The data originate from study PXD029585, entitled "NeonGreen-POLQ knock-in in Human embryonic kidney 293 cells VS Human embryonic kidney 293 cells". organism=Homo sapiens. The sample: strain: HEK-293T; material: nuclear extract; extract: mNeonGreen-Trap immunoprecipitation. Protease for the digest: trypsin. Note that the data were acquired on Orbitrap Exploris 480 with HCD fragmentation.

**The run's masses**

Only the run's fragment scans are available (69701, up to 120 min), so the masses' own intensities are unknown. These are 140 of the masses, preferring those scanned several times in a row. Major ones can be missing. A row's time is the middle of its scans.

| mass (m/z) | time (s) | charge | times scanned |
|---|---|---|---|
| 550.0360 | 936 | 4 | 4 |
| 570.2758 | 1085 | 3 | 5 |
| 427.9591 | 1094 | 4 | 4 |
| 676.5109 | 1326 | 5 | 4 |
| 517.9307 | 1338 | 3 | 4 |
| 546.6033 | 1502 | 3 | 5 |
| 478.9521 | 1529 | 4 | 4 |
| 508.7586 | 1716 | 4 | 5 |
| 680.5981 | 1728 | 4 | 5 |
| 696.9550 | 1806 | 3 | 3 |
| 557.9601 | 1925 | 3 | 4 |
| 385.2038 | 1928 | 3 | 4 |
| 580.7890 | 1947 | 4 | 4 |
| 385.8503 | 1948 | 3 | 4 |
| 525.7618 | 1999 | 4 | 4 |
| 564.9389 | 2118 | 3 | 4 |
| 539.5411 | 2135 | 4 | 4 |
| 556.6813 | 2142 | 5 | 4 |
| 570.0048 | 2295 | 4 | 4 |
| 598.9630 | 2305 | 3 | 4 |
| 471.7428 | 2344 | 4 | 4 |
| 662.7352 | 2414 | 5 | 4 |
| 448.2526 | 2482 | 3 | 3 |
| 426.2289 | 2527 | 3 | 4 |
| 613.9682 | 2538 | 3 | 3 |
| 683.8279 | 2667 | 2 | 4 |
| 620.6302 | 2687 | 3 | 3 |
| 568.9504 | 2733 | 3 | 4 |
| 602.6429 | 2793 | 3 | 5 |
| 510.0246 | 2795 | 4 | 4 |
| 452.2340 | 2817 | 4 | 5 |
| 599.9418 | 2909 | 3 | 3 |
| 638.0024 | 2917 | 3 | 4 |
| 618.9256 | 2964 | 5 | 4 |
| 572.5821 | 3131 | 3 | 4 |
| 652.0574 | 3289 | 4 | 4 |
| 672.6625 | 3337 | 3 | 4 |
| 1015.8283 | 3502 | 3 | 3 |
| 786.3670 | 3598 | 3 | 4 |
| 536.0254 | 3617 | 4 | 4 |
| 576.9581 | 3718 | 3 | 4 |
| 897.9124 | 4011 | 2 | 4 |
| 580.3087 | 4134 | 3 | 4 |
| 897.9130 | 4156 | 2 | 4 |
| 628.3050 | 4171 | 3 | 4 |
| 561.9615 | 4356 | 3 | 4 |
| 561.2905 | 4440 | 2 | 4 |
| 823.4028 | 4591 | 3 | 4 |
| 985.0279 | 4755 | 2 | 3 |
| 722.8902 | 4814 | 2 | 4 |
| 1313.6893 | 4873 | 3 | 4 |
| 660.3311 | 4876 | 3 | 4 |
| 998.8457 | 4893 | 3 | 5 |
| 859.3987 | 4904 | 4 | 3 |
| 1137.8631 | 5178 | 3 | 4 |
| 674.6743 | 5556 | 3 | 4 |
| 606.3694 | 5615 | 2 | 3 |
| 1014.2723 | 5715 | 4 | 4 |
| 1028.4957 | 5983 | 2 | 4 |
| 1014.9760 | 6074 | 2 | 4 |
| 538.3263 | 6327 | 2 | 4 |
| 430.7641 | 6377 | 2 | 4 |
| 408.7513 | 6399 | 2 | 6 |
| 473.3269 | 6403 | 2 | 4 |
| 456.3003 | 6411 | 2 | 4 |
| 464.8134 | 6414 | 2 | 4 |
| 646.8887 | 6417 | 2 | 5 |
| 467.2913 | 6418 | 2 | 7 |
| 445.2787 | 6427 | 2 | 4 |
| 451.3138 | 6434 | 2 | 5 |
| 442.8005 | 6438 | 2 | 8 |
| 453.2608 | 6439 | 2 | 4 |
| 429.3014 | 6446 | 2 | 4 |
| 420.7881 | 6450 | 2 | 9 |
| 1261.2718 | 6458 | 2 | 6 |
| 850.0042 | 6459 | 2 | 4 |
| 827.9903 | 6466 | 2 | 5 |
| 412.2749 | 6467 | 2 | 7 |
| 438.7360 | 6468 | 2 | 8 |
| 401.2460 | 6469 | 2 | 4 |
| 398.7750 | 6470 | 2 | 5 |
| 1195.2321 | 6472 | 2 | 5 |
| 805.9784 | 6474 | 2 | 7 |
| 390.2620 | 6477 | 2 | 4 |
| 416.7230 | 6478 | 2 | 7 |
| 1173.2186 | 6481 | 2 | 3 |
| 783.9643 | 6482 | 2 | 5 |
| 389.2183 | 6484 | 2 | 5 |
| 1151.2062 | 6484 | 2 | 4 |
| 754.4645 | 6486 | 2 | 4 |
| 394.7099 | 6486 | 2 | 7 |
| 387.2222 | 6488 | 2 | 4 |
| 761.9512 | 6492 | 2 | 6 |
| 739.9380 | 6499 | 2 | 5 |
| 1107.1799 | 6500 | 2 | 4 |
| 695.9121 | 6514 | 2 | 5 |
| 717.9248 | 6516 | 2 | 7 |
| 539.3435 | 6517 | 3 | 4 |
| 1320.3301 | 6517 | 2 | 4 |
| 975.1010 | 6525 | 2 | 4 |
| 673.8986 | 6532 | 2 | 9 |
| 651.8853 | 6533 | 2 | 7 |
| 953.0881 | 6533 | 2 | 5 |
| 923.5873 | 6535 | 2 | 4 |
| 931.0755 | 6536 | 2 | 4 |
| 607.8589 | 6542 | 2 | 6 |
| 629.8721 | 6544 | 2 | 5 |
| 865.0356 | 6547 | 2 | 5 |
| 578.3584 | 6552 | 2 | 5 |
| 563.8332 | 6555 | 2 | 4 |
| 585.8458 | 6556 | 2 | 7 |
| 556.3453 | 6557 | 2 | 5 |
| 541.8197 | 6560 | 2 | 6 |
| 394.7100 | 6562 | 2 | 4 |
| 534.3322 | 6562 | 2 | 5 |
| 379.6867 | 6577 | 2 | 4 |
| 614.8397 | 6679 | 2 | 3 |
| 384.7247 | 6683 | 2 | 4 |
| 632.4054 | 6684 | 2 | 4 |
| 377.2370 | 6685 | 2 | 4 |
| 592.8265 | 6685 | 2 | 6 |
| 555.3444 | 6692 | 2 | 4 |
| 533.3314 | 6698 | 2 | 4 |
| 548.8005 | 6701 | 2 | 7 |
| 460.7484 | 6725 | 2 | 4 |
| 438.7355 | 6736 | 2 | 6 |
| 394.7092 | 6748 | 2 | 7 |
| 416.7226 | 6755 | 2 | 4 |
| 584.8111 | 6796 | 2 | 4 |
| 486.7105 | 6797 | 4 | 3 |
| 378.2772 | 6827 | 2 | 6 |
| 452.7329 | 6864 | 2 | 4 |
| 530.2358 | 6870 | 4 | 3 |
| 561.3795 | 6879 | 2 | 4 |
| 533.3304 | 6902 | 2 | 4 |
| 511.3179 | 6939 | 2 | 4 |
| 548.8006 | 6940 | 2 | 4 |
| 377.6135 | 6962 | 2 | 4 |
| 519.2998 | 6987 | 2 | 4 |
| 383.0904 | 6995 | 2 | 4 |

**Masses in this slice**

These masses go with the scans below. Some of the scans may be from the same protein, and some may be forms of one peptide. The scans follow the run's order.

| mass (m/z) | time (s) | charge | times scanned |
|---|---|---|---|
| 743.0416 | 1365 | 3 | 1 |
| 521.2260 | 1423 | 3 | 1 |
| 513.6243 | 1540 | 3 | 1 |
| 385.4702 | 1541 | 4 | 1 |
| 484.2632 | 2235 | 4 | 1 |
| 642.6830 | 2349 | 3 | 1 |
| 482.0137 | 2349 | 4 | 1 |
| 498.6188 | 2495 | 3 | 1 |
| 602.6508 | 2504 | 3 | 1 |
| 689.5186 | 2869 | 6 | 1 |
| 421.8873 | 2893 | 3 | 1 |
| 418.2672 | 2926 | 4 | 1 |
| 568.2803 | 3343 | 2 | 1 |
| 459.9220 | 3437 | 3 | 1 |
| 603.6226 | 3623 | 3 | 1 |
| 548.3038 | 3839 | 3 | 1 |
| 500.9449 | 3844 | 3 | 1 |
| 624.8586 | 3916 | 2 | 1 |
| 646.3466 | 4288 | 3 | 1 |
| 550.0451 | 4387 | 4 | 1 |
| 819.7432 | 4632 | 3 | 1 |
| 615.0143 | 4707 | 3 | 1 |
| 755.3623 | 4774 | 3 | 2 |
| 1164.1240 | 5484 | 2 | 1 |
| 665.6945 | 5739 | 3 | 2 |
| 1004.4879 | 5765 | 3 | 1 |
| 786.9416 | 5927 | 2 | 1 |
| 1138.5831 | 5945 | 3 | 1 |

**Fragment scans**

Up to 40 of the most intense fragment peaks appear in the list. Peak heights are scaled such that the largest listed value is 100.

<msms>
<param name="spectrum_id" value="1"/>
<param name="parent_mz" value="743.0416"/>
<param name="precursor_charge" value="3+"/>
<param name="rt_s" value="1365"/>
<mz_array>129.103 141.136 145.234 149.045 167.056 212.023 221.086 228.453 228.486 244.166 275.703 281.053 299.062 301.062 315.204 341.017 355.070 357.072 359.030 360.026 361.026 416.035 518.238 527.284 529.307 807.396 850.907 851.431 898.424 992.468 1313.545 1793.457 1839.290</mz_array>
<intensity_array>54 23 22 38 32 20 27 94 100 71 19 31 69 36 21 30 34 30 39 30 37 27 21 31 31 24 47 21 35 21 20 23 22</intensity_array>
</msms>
Leading candidate: KELDKHQLEAHGAGGEPDAPK, probability 90%
Protein: Zinc finger and BTB domain-containing protein 40 (ZBTB40, Q9NUA8)
Annotated peaks: 244.166 is y2+ +PK, 315.204 is y3+ +A, 527.284 is y5+ +PD, 898.424 is y10+, 518.238 is y11++ +H, 807.396 is y16++, 850.907 is b16++, 992.468 is b19++ +PDA, 129.103 is y1-H2O+

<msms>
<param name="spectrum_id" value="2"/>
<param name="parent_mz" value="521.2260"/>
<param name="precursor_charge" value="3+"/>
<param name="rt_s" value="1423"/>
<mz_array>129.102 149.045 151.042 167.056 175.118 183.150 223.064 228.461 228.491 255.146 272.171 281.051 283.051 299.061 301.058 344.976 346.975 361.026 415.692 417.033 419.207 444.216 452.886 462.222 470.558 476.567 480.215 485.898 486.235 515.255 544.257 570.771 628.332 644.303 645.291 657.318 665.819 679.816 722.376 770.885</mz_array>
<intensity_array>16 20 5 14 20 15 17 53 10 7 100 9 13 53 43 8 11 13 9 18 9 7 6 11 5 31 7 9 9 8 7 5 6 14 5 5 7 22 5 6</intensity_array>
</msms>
Leading candidate: no reliable match

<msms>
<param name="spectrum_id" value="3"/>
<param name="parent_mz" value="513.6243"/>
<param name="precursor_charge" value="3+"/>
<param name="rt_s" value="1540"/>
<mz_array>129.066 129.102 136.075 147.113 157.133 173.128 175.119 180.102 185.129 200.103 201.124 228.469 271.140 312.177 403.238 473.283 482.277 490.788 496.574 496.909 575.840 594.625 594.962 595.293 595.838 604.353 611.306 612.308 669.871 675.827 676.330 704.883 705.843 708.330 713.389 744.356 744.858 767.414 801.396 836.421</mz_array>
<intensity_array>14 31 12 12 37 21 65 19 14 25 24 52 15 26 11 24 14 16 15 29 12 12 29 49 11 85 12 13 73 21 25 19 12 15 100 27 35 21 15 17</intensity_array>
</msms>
Leading candidate: LSMGGLHSSRPLKR, probability 90%
Protein: RBPJ-interacting and tubulin-associated protein 1 (RITA1, Q96K30)
Annotated peaks: 175.119 is y1+ +R, 490.788 is y8++, 575.840 is y10++ +GL, 604.353 is y11++ +G, 403.238 is y11+++, 669.871 is y12++ +M, 713.389 is y13++ +S, 201.124 is b2+ +LS, 482.277 is y8-NH3++, 595.838 is y11-NH3++, 704.883 is y13-NH3++, 173.128 is a2+

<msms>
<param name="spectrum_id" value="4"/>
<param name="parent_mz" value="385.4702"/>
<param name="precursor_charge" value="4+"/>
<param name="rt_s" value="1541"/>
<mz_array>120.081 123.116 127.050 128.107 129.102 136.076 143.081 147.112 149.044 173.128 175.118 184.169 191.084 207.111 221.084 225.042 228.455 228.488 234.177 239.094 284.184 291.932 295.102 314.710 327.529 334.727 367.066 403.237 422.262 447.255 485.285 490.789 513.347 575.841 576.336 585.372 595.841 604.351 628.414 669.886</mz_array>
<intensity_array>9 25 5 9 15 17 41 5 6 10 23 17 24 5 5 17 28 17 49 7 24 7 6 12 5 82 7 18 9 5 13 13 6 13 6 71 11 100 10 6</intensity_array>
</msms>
The same neutral mass as scan 3, in a different charge state and at about the same time. The peaks in common include that scan's y1+, y8++, y10++, y11++ and y11+++.
Leading candidate: LSMGGLHSSRPLKR, probability 99%
Protein: RBPJ-interacting and tubulin-associated protein 1 (RITA1, Q96K30)
Annotated peaks: 175.118 is y1+ +R, 513.347 is y4+ +PLK, 422.262 is y7++ +SSR, 490.789 is y8++ +H, 327.529 is y8+++, 575.841 is y10++ +GL, 604.351 is y11++ +G, 403.237 is y11+++, 595.841 is y11-NH3++, 173.128 is a2+

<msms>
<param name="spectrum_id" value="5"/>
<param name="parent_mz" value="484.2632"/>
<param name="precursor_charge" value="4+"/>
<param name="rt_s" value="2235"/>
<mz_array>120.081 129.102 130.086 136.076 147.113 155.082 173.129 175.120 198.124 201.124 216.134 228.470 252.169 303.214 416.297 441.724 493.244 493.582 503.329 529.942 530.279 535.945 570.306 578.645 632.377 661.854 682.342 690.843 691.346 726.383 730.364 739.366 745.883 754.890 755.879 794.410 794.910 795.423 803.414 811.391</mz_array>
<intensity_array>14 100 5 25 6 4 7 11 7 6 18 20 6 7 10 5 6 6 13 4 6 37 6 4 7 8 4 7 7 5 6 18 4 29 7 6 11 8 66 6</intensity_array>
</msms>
Leading candidate: LSKPGELREEYESLRK, probability 99%
Protein: E3 ubiquitin-protein ligase RNF169 (RNF169, Q8NCN4)
Annotated peaks: 147.113 is y1+ +K, 303.214 is y2+ +R, 416.297 is y3+ +L, 503.329 is y4+ +S, 252.169 is y4++, 632.377 is y5+ +E, 661.854 is y10++, 726.383 is y11++ +E, 754.890 is y12++ +G, 803.414 is y13++ +P, 535.945 is y13+++, 578.645 is y14+++ +K, 201.124 is b2+ +LS, 570.306 is b10++, 129.102 is y1-H2O+, 130.086 is y1-NH3+, 745.883 is y12-H2O++, 794.410 is y13-H2O++, 794.910 is y13-NH3++, 173.129 is a2+, 155.082 is internal PG, 198.124 is internal SK-H2O, 216.134 is internal SK, 136.076 is Y immonium

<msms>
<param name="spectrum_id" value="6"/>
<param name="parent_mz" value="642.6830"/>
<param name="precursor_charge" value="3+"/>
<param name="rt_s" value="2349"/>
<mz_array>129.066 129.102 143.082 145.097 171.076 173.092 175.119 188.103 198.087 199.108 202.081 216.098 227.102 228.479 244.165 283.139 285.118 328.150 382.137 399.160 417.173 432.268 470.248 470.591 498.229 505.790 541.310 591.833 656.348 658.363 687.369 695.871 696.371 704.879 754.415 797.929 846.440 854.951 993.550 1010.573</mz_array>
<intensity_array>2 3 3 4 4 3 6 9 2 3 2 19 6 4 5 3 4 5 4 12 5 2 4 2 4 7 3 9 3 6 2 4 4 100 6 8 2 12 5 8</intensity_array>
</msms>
Leading candidate: TALLDRKPEDVDTVQPK with an M+1 precursor, probability 50%
Protein: Zinc finger and BTB domain-containing protein 40 (ZBTB40, Q9NUA8), if the peptide is right
Annotated peaks: 244.165 is y2+ +PK, 687.369 is y6+, 173.092 is b2+ +TA, 129.102 is y1-H2O+, 145.097 is a2+

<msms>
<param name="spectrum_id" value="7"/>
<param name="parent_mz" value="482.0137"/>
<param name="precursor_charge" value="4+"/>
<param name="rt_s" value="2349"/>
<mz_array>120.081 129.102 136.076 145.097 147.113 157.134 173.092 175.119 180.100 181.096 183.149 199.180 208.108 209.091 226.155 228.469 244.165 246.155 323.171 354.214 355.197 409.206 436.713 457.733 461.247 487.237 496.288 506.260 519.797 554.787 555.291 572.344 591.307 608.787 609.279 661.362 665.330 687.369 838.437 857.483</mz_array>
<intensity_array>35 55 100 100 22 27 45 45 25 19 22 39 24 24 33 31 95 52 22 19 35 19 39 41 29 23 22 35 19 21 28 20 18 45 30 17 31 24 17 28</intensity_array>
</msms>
Leading candidate: TALLDRKPEDVDTVQPK, probability 90%
Protein: Zinc finger and BTB domain-containing protein 40 (ZBTB40, Q9NUA8)
Annotated peaks: 147.113 is y1+ +K, 244.165 is y2+ +P, 572.344 is y5+ +TVQ, 687.369 is y6+ +D, 173.092 is b2+ +TA, 129.102 is y1-H2O+, 226.155 is y2-H2O+, 354.214 is y3-H2O+, 355.197 is y3-NH3+, 145.097 is a2+

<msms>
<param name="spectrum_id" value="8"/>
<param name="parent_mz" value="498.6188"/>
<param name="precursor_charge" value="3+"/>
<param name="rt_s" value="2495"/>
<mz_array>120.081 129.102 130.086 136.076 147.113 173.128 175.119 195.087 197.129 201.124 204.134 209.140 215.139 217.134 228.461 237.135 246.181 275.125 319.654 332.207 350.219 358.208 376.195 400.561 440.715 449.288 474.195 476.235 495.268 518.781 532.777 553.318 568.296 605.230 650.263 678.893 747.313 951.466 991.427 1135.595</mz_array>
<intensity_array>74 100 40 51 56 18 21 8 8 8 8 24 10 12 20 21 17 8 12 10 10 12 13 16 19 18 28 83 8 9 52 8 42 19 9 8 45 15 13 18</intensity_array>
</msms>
Leading candidate: HSRQEIEALAIVK, probability 99%
Protein: Isoform 3 of Kinesin-like protein KIF1B (KIF1B, O60333-3)
Annotated peaks: 147.113 is y1+ +K, 246.181 is y2+ +V, 678.893 is y12++, 319.654 is b5++, 376.195 is b6++ +I, 440.715 is b7++ +E, 951.466 is b8+ +A, 476.235 is b8++, 532.777 is b9++ +L, 1135.595 is b10+ +A, 568.296 is b10++, 129.102 is y1-H2O+, 130.086 is y1-NH3+

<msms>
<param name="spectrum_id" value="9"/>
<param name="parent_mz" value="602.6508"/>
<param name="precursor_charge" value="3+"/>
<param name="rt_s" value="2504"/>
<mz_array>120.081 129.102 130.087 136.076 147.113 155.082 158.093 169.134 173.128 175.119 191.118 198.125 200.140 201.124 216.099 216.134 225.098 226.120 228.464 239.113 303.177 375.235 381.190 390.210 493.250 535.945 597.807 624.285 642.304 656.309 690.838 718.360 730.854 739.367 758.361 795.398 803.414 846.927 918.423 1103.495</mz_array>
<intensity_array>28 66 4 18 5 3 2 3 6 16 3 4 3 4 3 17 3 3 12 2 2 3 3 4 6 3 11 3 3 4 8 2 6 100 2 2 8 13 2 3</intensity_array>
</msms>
Relative to scan 5, the neutral mass is about 128.09 Da lighter. Shared peaks include scan 5's b2+. Moved by the same mass, divided by the ion's charge: scan 5's y2+ to 175.119 (y1+ here), y4+ to 375.235 (y3+ here), y10++ to 597.807 (y9++ here), y12++ to 690.838 (y11++ here), y13++ to 739.367 (y12++ here).
Leading candidate: LSKPGELREEYESLR, probability 99%
Protein: E3 ubiquitin-protein ligase RNF169 (RNF169, Q8NCN4)
Annotated peaks: 175.119 is y1+ +R, 375.235 is y3+ +SL, 597.807 is y9++, 690.838 is y11++ +GE, 739.367 is y12++ +P, 493.250 is y12+++, 803.414 is y13++ +K, 535.945 is y13+++, 846.927 is y14++ +S, 201.124 is b2+ +LS, 158.093 is y1-NH3+, 730.854 is y12-NH3++, 173.128 is a2+, 155.082 is internal PG, 198.125 is internal SK-H2O, 216.134 is internal SK, 136.076 is Y immonium

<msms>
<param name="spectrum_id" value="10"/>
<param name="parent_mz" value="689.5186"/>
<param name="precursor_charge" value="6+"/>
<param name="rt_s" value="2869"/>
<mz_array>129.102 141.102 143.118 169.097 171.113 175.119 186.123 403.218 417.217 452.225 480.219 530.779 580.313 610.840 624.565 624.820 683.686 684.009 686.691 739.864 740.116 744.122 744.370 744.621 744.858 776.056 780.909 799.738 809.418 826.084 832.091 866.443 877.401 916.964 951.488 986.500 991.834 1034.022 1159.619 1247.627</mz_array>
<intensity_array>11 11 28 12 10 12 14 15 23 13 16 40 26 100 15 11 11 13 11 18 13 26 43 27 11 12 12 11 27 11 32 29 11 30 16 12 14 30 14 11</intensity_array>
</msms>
Leading candidate: GLSHSLTHLNVPSTGHPATSAPHTNGPQDLRPSTSGVTFR, probability 90%
Protein: RBPJ-interacting and tubulin-associated protein 1 (RITA1, Q96K30)
Annotated peaks: 175.119 is y1+ +R, 951.488 is y9+, 610.840 is y11++ +LR, 780.909 is y14++ +PQD, 809.418 is y15++ +G, 866.443 is y16++ +N, 916.964 is y17++ +T, 1034.022 is y19++ +PH, 776.056 is y22+++ +TSA, 799.738 is y23+++ +A, 1247.627 is y24++ +P, 832.091 is y24+++, 991.834 is y29+++, 171.113 is b2+ +GL, 417.217 is b8++, 530.779 is b10++ +LN, 1159.619 is b11+ +V, 580.313 is b11++, 143.118 is a2+, 141.102 is internal PA-CO, 169.097 is internal PA, 480.219 is internal PSTGH

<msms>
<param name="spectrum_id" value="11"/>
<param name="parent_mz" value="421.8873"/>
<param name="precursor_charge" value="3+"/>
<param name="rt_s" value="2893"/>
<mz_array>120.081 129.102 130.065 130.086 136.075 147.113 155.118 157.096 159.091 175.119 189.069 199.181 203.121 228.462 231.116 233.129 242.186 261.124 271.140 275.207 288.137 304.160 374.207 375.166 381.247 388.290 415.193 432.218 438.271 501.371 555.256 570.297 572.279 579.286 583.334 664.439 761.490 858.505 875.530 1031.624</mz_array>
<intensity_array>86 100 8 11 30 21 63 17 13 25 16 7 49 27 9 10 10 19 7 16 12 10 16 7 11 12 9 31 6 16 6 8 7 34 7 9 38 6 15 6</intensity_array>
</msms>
Leading candidate: KWEQIFQER, probability 99%
Protein: E3 ubiquitin-protein ligase RNF169 (RNF169, Q8NCN4)
Annotated peaks: 175.119 is y1+ +R, 304.160 is y2+ +E, 432.218 is y3+ +Q, 579.286 is y4+ +F, 572.279 is b4+, 415.193 is y3-NH3+, 555.256 is b4-NH3+, 120.081 is F immonium, 159.091 is W immonium
Likely also present: VMGVNPYILKK, charge 3, m/z 421.25; its peaks: 147.113 is y1+, 231.116 is b2+, 275.207 is y2+, 288.137 is b3+, 388.290 is y3+, 501.371 is y4+, 664.439 is y5+, 761.490 is y6+, 875.530 is y7+, 1031.624 is y9+

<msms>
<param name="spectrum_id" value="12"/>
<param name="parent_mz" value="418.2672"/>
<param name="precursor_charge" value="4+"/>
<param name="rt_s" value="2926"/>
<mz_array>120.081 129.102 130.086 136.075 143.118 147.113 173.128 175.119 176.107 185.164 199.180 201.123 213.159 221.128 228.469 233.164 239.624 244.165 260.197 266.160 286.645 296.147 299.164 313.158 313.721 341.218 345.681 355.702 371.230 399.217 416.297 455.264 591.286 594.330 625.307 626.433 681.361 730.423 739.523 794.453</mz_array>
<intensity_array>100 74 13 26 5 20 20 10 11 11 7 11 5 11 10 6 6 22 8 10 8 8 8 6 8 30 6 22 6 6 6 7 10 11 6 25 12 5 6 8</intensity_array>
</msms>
Leading candidate: KLPQVEHVLPLLKR, probability 90%
Protein: Exosome RNA helicase MTR4 (MTREX, P42285)
Annotated peaks: 175.119 is y1+ +R, 416.297 is y3+ +LK, 626.433 is y5+ +PL, 313.721 is y5++, 739.523 is y6+ +L
Likely also present: HKPDFISLFKNPPK, charge 4, m/z 417.74; its peaks: 147.113 is y1+, 244.165 is y2+, 266.160 is b2+, 341.218 is y3+, 455.264 is y4+, 625.307 is b5+, 730.423 is y6+

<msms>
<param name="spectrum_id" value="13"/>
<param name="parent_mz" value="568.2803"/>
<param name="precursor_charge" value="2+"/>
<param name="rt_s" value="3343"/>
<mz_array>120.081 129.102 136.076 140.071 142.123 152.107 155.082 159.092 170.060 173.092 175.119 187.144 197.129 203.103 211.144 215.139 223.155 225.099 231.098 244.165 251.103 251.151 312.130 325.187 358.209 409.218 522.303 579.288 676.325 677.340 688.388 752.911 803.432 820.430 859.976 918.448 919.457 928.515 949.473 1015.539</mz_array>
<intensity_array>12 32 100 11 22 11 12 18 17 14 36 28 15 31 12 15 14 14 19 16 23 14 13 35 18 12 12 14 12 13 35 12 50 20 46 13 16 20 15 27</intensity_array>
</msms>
Leading candidate: WEQIFQER, probability 90%
Protein: E3 ubiquitin-protein ligase RNF169 (RNF169, Q8NCN4)
Annotated peaks: 175.119 is y1+ +R, 579.288 is y4+ +FQE, 820.430 is y6+ +QI, 949.473 is y7+ +E, 120.081 is F immonium, 159.092 is W immonium

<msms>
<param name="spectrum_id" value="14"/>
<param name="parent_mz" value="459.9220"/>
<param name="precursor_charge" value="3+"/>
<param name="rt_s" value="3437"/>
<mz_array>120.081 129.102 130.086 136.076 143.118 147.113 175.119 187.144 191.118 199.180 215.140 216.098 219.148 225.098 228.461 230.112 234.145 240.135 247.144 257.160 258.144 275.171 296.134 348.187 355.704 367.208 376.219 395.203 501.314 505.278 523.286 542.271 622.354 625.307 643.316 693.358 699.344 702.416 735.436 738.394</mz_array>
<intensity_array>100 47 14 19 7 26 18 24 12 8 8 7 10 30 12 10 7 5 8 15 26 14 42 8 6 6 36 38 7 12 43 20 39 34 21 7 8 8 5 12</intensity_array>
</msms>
Leading candidate: SHAVFTIVFTQK, probability 99%
Protein: Isoform 3 of Kinesin-like protein KIF1B (KIF1B, O60333-3) (or a close relative)
Annotated peaks: 147.113 is y1+ +K, 275.171 is y2+ +Q, 376.219 is y3+ +T, 523.286 is y4+ +F, 622.354 is y5+ +V, 735.436 is y6+ +I, 225.098 is b2+ +SH, 296.134 is b3+ +A, 395.203 is b4+ +V, 542.271 is b5+ +F, 643.316 is b6+ +T, 129.102 is y1-H2O+, 130.086 is y1-NH3+, 257.160 is y2-H2O+, 258.144 is y2-NH3+, 505.278 is y4-H2O+, 625.307 is b6-H2O+, 738.394 is b7-H2O+, 367.208 is a4+, 187.144 is internal TI-CO, 215.140 is internal TI, 219.148 is internal VF-CO, 230.112 is internal TQ, 247.144 is internal VF, 120.081 is F immonium

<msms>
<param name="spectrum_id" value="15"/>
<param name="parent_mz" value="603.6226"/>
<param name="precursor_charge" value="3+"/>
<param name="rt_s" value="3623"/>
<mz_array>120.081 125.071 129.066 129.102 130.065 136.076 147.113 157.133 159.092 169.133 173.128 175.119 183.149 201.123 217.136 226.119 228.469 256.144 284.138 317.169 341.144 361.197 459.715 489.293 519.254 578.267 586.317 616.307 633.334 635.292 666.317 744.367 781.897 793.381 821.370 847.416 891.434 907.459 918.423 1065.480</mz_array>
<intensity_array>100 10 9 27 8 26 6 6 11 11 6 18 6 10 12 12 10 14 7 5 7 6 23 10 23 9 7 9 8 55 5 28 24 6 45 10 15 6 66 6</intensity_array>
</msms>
Leading candidate: GAFKDPQFPWGSQGMR, probability 99%
Protein: Isoform 3 of Kinesin-like protein KIF1B (KIF1B, O60333-3)
Annotated peaks: 175.119 is y1+ +R, 578.267 is y5+, 635.292 is y6+ +G, 821.370 is y7+ +W, 918.423 is y8+ +P, 459.715 is y8++, 129.066 is b2+ +GA, 519.254 is b5+ +FKD, 616.307 is b6+ +P, 744.367 is b7+ +Q, 891.434 is b8+ +F, 226.119 is internal PQ, 256.144 is internal PW-CO, 284.138 is internal PW, 341.144 is internal DPQ, 120.081 is F immonium, 159.092 is W immonium

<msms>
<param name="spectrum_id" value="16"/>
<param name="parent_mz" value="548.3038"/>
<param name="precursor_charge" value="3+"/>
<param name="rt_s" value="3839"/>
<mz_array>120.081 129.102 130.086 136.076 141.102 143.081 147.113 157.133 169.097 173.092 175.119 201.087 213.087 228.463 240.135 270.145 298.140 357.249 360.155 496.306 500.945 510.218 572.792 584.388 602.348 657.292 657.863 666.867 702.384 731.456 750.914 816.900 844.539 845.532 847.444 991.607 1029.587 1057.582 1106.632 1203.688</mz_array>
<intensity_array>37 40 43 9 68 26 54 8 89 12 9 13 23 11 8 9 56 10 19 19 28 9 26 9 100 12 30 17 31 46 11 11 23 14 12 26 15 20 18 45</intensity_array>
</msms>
Leading candidate: AAPAEPDFIFRAPIK, probability 99%
Protein: E3 ubiquitin-protein ligase RNF169 (RNF169, Q8NCN4)
Annotated peaks: 147.113 is y1+ +K, 357.249 is y3+ +PI, 584.388 is y5+ +RA, 731.456 is y6+ +F, 844.539 is y7+ +I, 991.607 is y8+ +F, 496.306 is y8++, 1106.632 is y9+ +D, 1203.688 is y10+ +P, 602.348 is y10++, 666.867 is y11++ +E, 702.384 is y12++ +A, 750.914 is y13++ +P, 500.945 is y13+++, 143.081 is b2+ +AA, 240.135 is b3+ +P, 129.102 is y1-H2O+, 130.086 is y1-NH3+, 657.863 is y11-H2O++, 141.102 is internal AP-CO, 169.097 is internal AP, 173.092 is internal AE-CO, 201.087 is internal AE, 213.087 is internal PD, 298.140 is internal PAE, 360.155 is internal PDF, 510.218 is internal PAEPD, 657.292 is internal PAEPDF, 120.081 is F immonium

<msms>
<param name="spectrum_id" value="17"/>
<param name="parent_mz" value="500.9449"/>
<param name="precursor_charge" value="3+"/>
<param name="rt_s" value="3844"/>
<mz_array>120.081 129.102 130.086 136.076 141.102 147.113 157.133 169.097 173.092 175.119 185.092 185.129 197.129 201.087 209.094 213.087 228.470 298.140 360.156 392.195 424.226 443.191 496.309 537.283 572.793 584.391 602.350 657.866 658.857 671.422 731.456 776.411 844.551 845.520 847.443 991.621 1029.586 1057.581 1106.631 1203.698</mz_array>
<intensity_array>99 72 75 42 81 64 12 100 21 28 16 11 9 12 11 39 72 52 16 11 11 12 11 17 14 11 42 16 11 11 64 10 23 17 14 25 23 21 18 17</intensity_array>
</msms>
Relative to scan 16, the neutral mass is about 142.08 Da lighter. Recurring here: that scan's y5+, y6+, y7+, y8+, y8++, y9+, y10+ and y10++.
Leading candidate: PAEPDFIFRAPIK, probability 99%
Protein: E3 ubiquitin-protein ligase RNF169 (RNF169, Q8NCN4)
Annotated peaks: 147.113 is y1+ +K, 584.391 is y5+, 731.456 is y6+ +F, 844.551 is y7+ +I, 991.621 is y8+ +F, 496.309 is y8++, 1106.631 is y9+ +D, 1203.698 is y10+ +P, 602.350 is y10++, 169.097 is b2+ +PA, 298.140 is b3+ +E, 537.283 is b9++, 572.793 is b10++ +A, 129.102 is y1-H2O+, 130.086 is y1-NH3+, 657.866 is y11-H2O++, 141.102 is a2+, 173.092 is internal AE-CO, 185.092 is internal PD-CO, 201.087 is internal AE, 213.087 is internal PD, 360.156 is internal PDF, 776.411 is internal PDFIFR, 120.081 is F immonium

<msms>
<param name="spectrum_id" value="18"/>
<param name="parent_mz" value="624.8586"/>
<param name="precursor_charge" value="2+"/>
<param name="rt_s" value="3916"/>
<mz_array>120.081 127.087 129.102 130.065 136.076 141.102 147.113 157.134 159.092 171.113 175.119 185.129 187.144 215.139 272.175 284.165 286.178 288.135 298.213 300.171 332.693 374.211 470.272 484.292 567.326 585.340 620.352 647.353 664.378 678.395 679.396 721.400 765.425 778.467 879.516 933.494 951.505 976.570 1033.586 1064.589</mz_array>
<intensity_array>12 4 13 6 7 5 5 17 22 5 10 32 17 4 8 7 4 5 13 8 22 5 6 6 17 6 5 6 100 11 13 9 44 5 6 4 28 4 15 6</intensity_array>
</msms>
Leading candidate: ALLWTPPPTPR, probability 99%
Protein: RBPJ-interacting and tubulin-associated protein 1 (RITA1, Q96K30)
Annotated peaks: 175.119 is y1+ +R, 272.175 is y2+ +P, 470.272 is y4+ +PT, 567.326 is y5+ +P, 284.165 is y5++, 664.378 is y6+ +P, 332.693 is y6++, 765.425 is y7+ +T, 951.505 is y8+ +W, 1064.589 is y9+ +L, 185.129 is b2+ +AL, 298.213 is b3+ +L, 484.292 is b4+ +W, 585.340 is b5+ +T, 647.353 is y6-NH3+, 374.211 is y7-H2O++, 933.494 is y8-H2O+, 157.134 is a2+, 288.135 is internal WT, 300.171 is internal LW, 159.092 is W immonium

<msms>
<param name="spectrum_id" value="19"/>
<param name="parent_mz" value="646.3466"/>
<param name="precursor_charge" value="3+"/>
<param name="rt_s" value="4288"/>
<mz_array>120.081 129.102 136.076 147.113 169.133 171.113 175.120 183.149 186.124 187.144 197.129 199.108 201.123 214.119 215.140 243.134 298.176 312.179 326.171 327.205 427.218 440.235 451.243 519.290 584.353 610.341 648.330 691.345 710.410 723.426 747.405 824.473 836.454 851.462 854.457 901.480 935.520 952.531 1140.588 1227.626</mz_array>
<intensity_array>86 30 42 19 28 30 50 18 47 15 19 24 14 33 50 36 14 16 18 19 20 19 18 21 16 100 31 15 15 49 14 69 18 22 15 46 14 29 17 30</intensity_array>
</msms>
Leading candidate: TPVELAVSGMQTLGLQHR, probability 99%
Protein: RBPJ-interacting and tubulin-associated protein 1 (RITA1, Q96K30)
Annotated peaks: 175.120 is y1+ +R, 312.179 is y2+ +H, 440.235 is y3+ +Q, 610.341 is y5+ +GL, 723.426 is y6+ +L, 824.473 is y7+ +T, 952.531 is y8+ +Q, 1140.588 is y10+ +GM, 1227.626 is y11+ +S, 199.108 is b2+ +TP, 298.176 is b3+ +V, 427.218 is b4+ +E, 710.410 is b7+ +LAV, 854.457 is b9+ +SG, 747.405 is y14-NH3++, 836.454 is b9-H2O+, 171.113 is a2+, 169.133 is internal PV-CO, 187.144 is internal TL-CO, 197.129 is internal PV, 215.140 is internal TL, 243.134 is internal EL, 326.171 is internal PVE

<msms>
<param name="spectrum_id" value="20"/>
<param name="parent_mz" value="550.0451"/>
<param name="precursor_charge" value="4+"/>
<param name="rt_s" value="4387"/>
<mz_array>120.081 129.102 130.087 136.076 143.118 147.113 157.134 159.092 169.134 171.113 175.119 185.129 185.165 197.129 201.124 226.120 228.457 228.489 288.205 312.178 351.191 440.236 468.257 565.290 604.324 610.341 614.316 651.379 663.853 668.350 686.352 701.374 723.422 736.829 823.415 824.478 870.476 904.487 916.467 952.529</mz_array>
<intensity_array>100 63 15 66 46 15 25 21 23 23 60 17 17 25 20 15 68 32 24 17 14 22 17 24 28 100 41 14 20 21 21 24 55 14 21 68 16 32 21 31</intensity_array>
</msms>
Leading candidate: MKTPVELAVSGMQTLGLQHR with an M+1 precursor, probability 99%
Protein: RBPJ-interacting and tubulin-associated protein 1 (RITA1, Q96K30)
Annotated peaks: 175.119 is y1+ +R, 312.178 is y2+ +H, 440.236 is y3+ +Q, 610.341 is y5+ +GL, 723.422 is y6+ +L, 824.478 is y7+ +T, 952.529 is y8+ +Q, 614.316 is y11++ +SGM, 663.853 is y12++ +V, 686.352 is b6+, 870.476 is b8+ +LA, 468.257 is y8-NH3++, 668.350 is b6-H2O+

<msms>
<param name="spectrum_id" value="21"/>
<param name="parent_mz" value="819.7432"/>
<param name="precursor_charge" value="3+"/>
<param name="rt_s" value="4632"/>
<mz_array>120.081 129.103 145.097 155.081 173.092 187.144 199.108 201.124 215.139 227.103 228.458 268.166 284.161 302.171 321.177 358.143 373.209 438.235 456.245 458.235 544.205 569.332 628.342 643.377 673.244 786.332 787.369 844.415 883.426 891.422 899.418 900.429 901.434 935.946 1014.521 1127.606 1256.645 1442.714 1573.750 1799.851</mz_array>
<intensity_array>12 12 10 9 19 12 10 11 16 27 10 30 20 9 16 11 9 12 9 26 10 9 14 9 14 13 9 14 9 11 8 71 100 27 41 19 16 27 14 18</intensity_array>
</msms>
Leading candidate: ATLTSLAPEMGEELLGSEGIHSSK, probability 99%
Protein: E3 ubiquitin-protein ligase RNF169 (RNF169, Q8NCN4)
Annotated peaks: 321.177 is y3+ +SSK, 458.235 is y4+ +H, 628.342 is y6+ +GI, 844.415 is y8+ +SE, 901.434 is y9+ +G, 1014.521 is y10+ +L, 1127.606 is y11+ +L, 1256.645 is y12+ +E, 1442.714 is y14+ +GE, 1573.750 is y15+ +M, 1799.851 is y17+ +PE, 900.429 is y17++, 935.946 is y18++ +A, 173.092 is b2+ +AT, 129.103 is y1-H2O+, 883.426 is y9-H2O+, 891.422 is y17-H2O++, 155.081 is b2-H2O+, 268.166 is b3-H2O+, 456.245 is b5-H2O+, 569.332 is b6-H2O+, 145.097 is a2+, 187.144 is internal TL-CO, 199.108 is internal PE-CO, 201.124 is internal SL, 215.139 is internal TL, 227.103 is internal PE, 284.161 is internal LTS-H2O, 302.171 is internal LTS, 358.143 is internal PEM, 373.209 is internal TSLA, 544.205 is internal PEMGE

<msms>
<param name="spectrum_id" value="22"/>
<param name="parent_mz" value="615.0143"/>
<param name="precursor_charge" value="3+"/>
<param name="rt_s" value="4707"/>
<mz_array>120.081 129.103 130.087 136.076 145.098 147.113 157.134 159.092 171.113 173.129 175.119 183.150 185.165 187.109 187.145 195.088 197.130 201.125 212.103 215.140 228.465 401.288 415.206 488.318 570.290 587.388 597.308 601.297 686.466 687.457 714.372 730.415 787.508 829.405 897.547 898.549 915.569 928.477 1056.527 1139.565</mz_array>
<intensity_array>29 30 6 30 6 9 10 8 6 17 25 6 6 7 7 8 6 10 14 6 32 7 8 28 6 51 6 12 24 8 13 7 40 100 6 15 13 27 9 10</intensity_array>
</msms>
Leading candidate: VREESLDVQTVVSLLR, probability 99%
Protein: Zinc finger and BTB domain-containing protein 40 (ZBTB40, Q9NUA8)
Annotated peaks: 175.119 is y1+ +R, 401.288 is y3+ +LL, 488.318 is y4+ +S, 587.388 is y5+ +V, 686.466 is y6+ +V, 787.508 is y7+ +T, 915.569 is y8+ +Q, 601.297 is b5+, 714.372 is b6+ +L, 829.405 is b7+ +D, 415.206 is b7++, 928.477 is b8+ +V, 1056.527 is b9+ +Q, 897.547 is y8-H2O+, 898.549 is y8-NH3+, 120.081 is b2-NH3++, 1139.565 is b10-H2O+, 570.290 is b10-H2O++, 173.129 is internal SL-CO, 187.109 is internal VS, 201.125 is internal SL

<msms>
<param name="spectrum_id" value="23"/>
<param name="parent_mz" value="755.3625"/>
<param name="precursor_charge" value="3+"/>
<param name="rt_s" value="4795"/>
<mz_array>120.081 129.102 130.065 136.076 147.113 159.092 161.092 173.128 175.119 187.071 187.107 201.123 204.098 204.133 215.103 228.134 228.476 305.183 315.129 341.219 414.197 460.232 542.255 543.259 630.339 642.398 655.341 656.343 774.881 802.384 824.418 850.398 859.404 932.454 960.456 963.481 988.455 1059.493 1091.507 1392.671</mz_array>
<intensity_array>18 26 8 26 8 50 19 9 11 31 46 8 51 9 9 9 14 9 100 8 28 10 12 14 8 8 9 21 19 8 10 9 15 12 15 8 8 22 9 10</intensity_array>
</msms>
Leading candidate: DVWDTVGVGDEKIEDVMATGK, probability 99%
Protein: Isoform 3 of Kinesin-like protein KIF1B (KIF1B, O60333-3)
Annotated peaks: 147.113 is y1+ +K, 204.133 is y2+ +G, 305.183 is y3+ +T, 850.398 is y8+, 963.481 is y9+ +I, 1392.671 is y13+, 774.881 is y15++ +GV, 824.418 is y16++ +V, 932.454 is y18++ +DT, 215.103 is b2+ +DV, 1059.493 is b20++, 129.102 is y1-H2O+, 187.107 is a2+, 159.092 is W immonium

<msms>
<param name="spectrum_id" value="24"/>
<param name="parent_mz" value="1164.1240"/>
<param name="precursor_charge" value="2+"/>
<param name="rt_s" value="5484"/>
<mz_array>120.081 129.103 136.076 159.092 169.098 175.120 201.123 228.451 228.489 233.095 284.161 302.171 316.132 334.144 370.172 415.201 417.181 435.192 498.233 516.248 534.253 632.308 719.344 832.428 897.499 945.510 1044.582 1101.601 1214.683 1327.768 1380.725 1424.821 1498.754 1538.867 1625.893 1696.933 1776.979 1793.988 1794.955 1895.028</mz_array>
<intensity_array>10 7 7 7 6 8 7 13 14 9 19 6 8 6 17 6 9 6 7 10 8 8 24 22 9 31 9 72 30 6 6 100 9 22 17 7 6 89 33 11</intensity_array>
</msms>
Leading candidate: VTTMTPASNPIIGVLLSTQNNR, probability 99%
Protein: E3 ubiquitin-protein ligase RNF169 (RNF169, Q8NCN4)
Annotated peaks: 175.120 is y1+ +R, 632.308 is y5+, 719.344 is y6+ +S, 832.428 is y7+ +L, 945.510 is y8+ +L, 1044.582 is y9+ +V, 1101.601 is y10+ +G, 1214.683 is y11+ +I, 1327.768 is y12+ +I, 1424.821 is y13+ +P, 1538.867 is y14+ +N, 1625.893 is y15+ +S, 1696.933 is y16+ +A, 1793.988 is y17+ +P, 897.499 is y17++, 1895.028 is y18+ +T, 201.123 is b2+ +VT, 302.171 is b3+ +T, 534.253 is b5+ +MT, 284.161 is b3-H2O+, 415.201 is b4-H2O+, 516.248 is b5-H2O+, 169.098 is internal PA, 233.095 is internal TM, 316.132 is internal TTM-H2O, 334.144 is internal TTM, 370.172 is internal PASN, 435.192 is internal TTMT

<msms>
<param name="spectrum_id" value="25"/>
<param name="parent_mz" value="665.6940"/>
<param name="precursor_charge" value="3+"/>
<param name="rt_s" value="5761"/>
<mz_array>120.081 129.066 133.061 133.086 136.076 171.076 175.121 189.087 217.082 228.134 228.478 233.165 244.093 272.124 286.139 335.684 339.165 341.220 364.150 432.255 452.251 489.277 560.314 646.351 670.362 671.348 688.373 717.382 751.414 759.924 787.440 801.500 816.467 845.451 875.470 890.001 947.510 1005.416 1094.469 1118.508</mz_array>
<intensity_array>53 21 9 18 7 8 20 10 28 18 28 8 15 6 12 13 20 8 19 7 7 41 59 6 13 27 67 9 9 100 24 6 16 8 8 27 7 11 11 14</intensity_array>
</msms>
Leading candidate: TDFIPYRDSVLTWLLR, probability 90%
Protein: Isoform 3 of Kinesin-like protein KIF1B (KIF1B, O60333-3) (or a close relative)
Annotated peaks: 175.121 is y1+ +R, 801.500 is y6+, 759.924 is y12++, 816.467 is y13++ +I, 890.001 is y14++ +F, 947.510 is y15++ +D, 217.082 is b2+ +TD, 364.150 is b3+ +F, 751.414 is y12-NH3++, 189.087 is a2+, 120.081 is F immonium, 136.076 is Y immonium

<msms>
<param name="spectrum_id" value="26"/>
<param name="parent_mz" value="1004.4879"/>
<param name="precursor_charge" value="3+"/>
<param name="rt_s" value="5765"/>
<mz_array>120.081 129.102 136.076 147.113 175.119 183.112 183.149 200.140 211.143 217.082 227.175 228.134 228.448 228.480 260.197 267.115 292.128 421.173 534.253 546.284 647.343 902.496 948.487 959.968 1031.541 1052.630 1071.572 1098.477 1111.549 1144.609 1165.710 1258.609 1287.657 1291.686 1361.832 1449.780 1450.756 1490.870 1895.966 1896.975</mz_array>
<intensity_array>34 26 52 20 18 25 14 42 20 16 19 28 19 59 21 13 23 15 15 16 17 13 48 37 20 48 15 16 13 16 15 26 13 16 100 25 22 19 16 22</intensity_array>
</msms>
Leading candidate: QVSEGTDNGDLPSYVSAFIEKEVGNDLK, probability 90%
Protein: RAD50-interacting protein 1 (RINT1, Q6NUQ1)
Annotated peaks: 147.113 is y1+ +K, 260.197 is y2+ +L, 546.284 is y5+ +GND, 902.496 is y8+ +KEV, 1031.541 is y9+ +E, 1144.609 is y10+ +I, 1291.686 is y11+ +F, 1449.780 is y13+ +SA, 1895.966 is y17+, 948.487 is y17++, 228.134 is b2+ +QV, 129.102 is y1-H2O+, 1098.477 is b11-H2O+, 200.140 is a2+, 534.253 is internal PSYVS, 120.081 is F immonium, 136.076 is Y immonium, 1896.975 is y17+ isotope

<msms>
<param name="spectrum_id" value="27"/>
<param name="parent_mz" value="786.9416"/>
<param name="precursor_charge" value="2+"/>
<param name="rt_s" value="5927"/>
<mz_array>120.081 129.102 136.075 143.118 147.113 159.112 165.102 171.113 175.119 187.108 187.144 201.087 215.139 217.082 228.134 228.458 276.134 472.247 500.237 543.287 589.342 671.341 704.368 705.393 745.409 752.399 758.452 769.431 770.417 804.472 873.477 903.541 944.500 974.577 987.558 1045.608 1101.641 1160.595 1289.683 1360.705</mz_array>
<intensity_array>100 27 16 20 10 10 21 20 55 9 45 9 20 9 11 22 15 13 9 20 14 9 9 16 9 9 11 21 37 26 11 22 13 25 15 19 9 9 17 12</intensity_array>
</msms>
Leading candidate: AVLDEAAVVLQAAFR, probability 99%
Protein: IQ domain-containing protein E (IQCE, Q6IPM2)
Annotated peaks: 175.119 is y1+ +R, 804.472 is y7+, 903.541 is y8+ +V, 974.577 is y9+ +A, 1045.608 is y10+ +A, 1289.683 is y12+ +DE, 171.113 is b2+ +AV, 143.118 is a2+, 201.087 is internal EA, 120.081 is F immonium

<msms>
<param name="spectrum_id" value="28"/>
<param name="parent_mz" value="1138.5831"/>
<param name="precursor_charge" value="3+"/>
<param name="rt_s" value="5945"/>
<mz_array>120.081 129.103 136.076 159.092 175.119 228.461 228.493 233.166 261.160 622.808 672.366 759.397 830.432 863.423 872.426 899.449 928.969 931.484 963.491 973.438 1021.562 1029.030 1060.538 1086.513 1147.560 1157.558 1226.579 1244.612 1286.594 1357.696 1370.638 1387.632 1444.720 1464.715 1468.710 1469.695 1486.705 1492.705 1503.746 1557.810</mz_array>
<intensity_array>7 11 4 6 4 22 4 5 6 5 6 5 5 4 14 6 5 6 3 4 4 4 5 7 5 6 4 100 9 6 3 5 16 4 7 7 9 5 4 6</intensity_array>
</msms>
Leading candidate: LFTSEEEHLAETVKEILSIPSETASPEASLR, probability 99%
Protein: Zinc finger and BTB domain-containing protein 40 (ZBTB40, Q9NUA8)
Annotated peaks: 175.119 is y1+ +R, 672.366 is y6+, 759.397 is y7+ +S, 830.432 is y8+ +A, 931.484 is y9+ +T, 1060.538 is y10+ +E, 1147.560 is y11+ +S, 1244.612 is y12+ +P, 622.808 is y12++, 1357.696 is y13+ +I, 1444.720 is y14+ +S, 1557.810 is y15+ +L, 261.160 is b2+ +LF, 973.438 is b8+, 1086.513 is b9+ +L, 1157.558 is b10+ +A, 1286.594 is b11+ +E, 1387.632 is b12+ +T, 1486.705 is b13+ +V, 872.426 is b15++ +KE, 928.969 is b16++ +I, 1029.030 is b18++ +LS, 1468.710 is b13-H2O+, 863.423 is b15-H2O++, 233.166 is a2+, 120.081 is F immonium

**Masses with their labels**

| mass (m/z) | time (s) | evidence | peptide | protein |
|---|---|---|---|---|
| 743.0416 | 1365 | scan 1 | KELDKHQLEAHGAGGEPDAPK | ZBTB40 |
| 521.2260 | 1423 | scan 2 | unknown | - |
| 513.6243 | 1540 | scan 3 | LSMGGLHSSRPLKR | RITA1 |
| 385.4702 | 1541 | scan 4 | LSMGGLHSSRPLKR | RITA1 |
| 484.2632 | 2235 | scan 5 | LSKPGELREEYESLRK | RNF169 |
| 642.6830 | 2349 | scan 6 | TALLDRKPEDVDTVQPK with an M+1 precursor (only a guess) | ZBTB40, if the peptide is right |
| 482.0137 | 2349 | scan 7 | TALLDRKPEDVDTVQPK | ZBTB40 |
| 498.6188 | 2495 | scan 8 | HSRQEIEALAIVK | KIF1B |
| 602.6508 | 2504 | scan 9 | LSKPGELREEYESLR | RNF169 |
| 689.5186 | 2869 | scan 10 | GLSHSLTHLNVPSTGHPATSAPHTNGPQDLRPSTSGVTFR | RITA1 |
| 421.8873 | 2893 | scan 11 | KWEQIFQER | RNF169 |
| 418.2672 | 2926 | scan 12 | KLPQVEHVLPLLKR | MTREX |
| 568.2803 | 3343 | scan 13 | WEQIFQER | RNF169 |
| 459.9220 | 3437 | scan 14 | SHAVFTIVFTQK | KIF1B (or a close relative) |
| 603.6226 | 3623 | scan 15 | GAFKDPQFPWGSQGMR | KIF1B |
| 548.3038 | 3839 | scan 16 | AAPAEPDFIFRAPIK | RNF169 |
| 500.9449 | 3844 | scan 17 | PAEPDFIFRAPIK | RNF169 |
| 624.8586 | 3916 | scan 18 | ALLWTPPPTPR | RITA1 |
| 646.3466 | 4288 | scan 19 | TPVELAVSGMQTLGLQHR | RITA1 |
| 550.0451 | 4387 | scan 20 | MKTPVELAVSGMQTLGLQHR with an M+1 precursor | RITA1 |
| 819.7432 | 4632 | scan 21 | ATLTSLAPEMGEELLGSEGIHSSK | RNF169 |
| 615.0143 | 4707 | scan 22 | VREESLDVQTVVSLLR | ZBTB40 |
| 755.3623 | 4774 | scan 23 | DVWDTVGVGDEKIEDVMATGK | KIF1B |
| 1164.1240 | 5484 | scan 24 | VTTMTPASNPIIGVLLSTQNNR | RNF169 |
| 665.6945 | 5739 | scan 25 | TDFIPYRDSVLTWLLR | KIF1B (or a close relative) |
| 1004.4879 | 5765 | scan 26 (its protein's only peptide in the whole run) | QVSEGTDNGDLPSYVSAFIEKEVGNDLK | RINT1 (rests on one peptide) |
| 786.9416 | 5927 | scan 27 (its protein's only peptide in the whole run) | AVLDEAAVVLQAAFR | IQCE (rests on one peptide) |
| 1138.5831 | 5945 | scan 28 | LFTSEEEHLAETVKEILSIPSETASPEASLR | ZBTB40 |

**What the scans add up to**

- Scans 1, 7, 22 and 28: 4 peptides of Zinc finger and BTB domain-containing protein 40 (ZBTB40, Q9NUA8). These scans cover residues 299-314, 325-341, 597-627 and 779-799 of its 1239 residues. Scan 6 may belong here too.
- Scans 3, 4, 10, 18, 19 and 20: 5 peptides of RBPJ-interacting and tubulin-associated protein 1 (RITA1, Q96K30). These scans cover residues 1-20, 139-149 and 183-236 of its 269 residues.
- Scans 5, 9, 11, 13, 16, 17, 21 and 24: 8 peptides of E3 ubiquitin-protein ligase RNF169 (RNF169, Q8NCN4). These scans cover residues 162-192, 315-336, 433-441 and 450-473 of its 708 residues.
- Scans 8, 14, 15, 23 and 25: 5 peptides of Isoform 3 of Kinesin-like protein KIF1B (KIF1B, O60333-3). These scans cover residues 217-228, 295-310, 754-766, 791-811 and 1011-1026 of its 1153 residues. 2 of the peptides could also come from a close relative.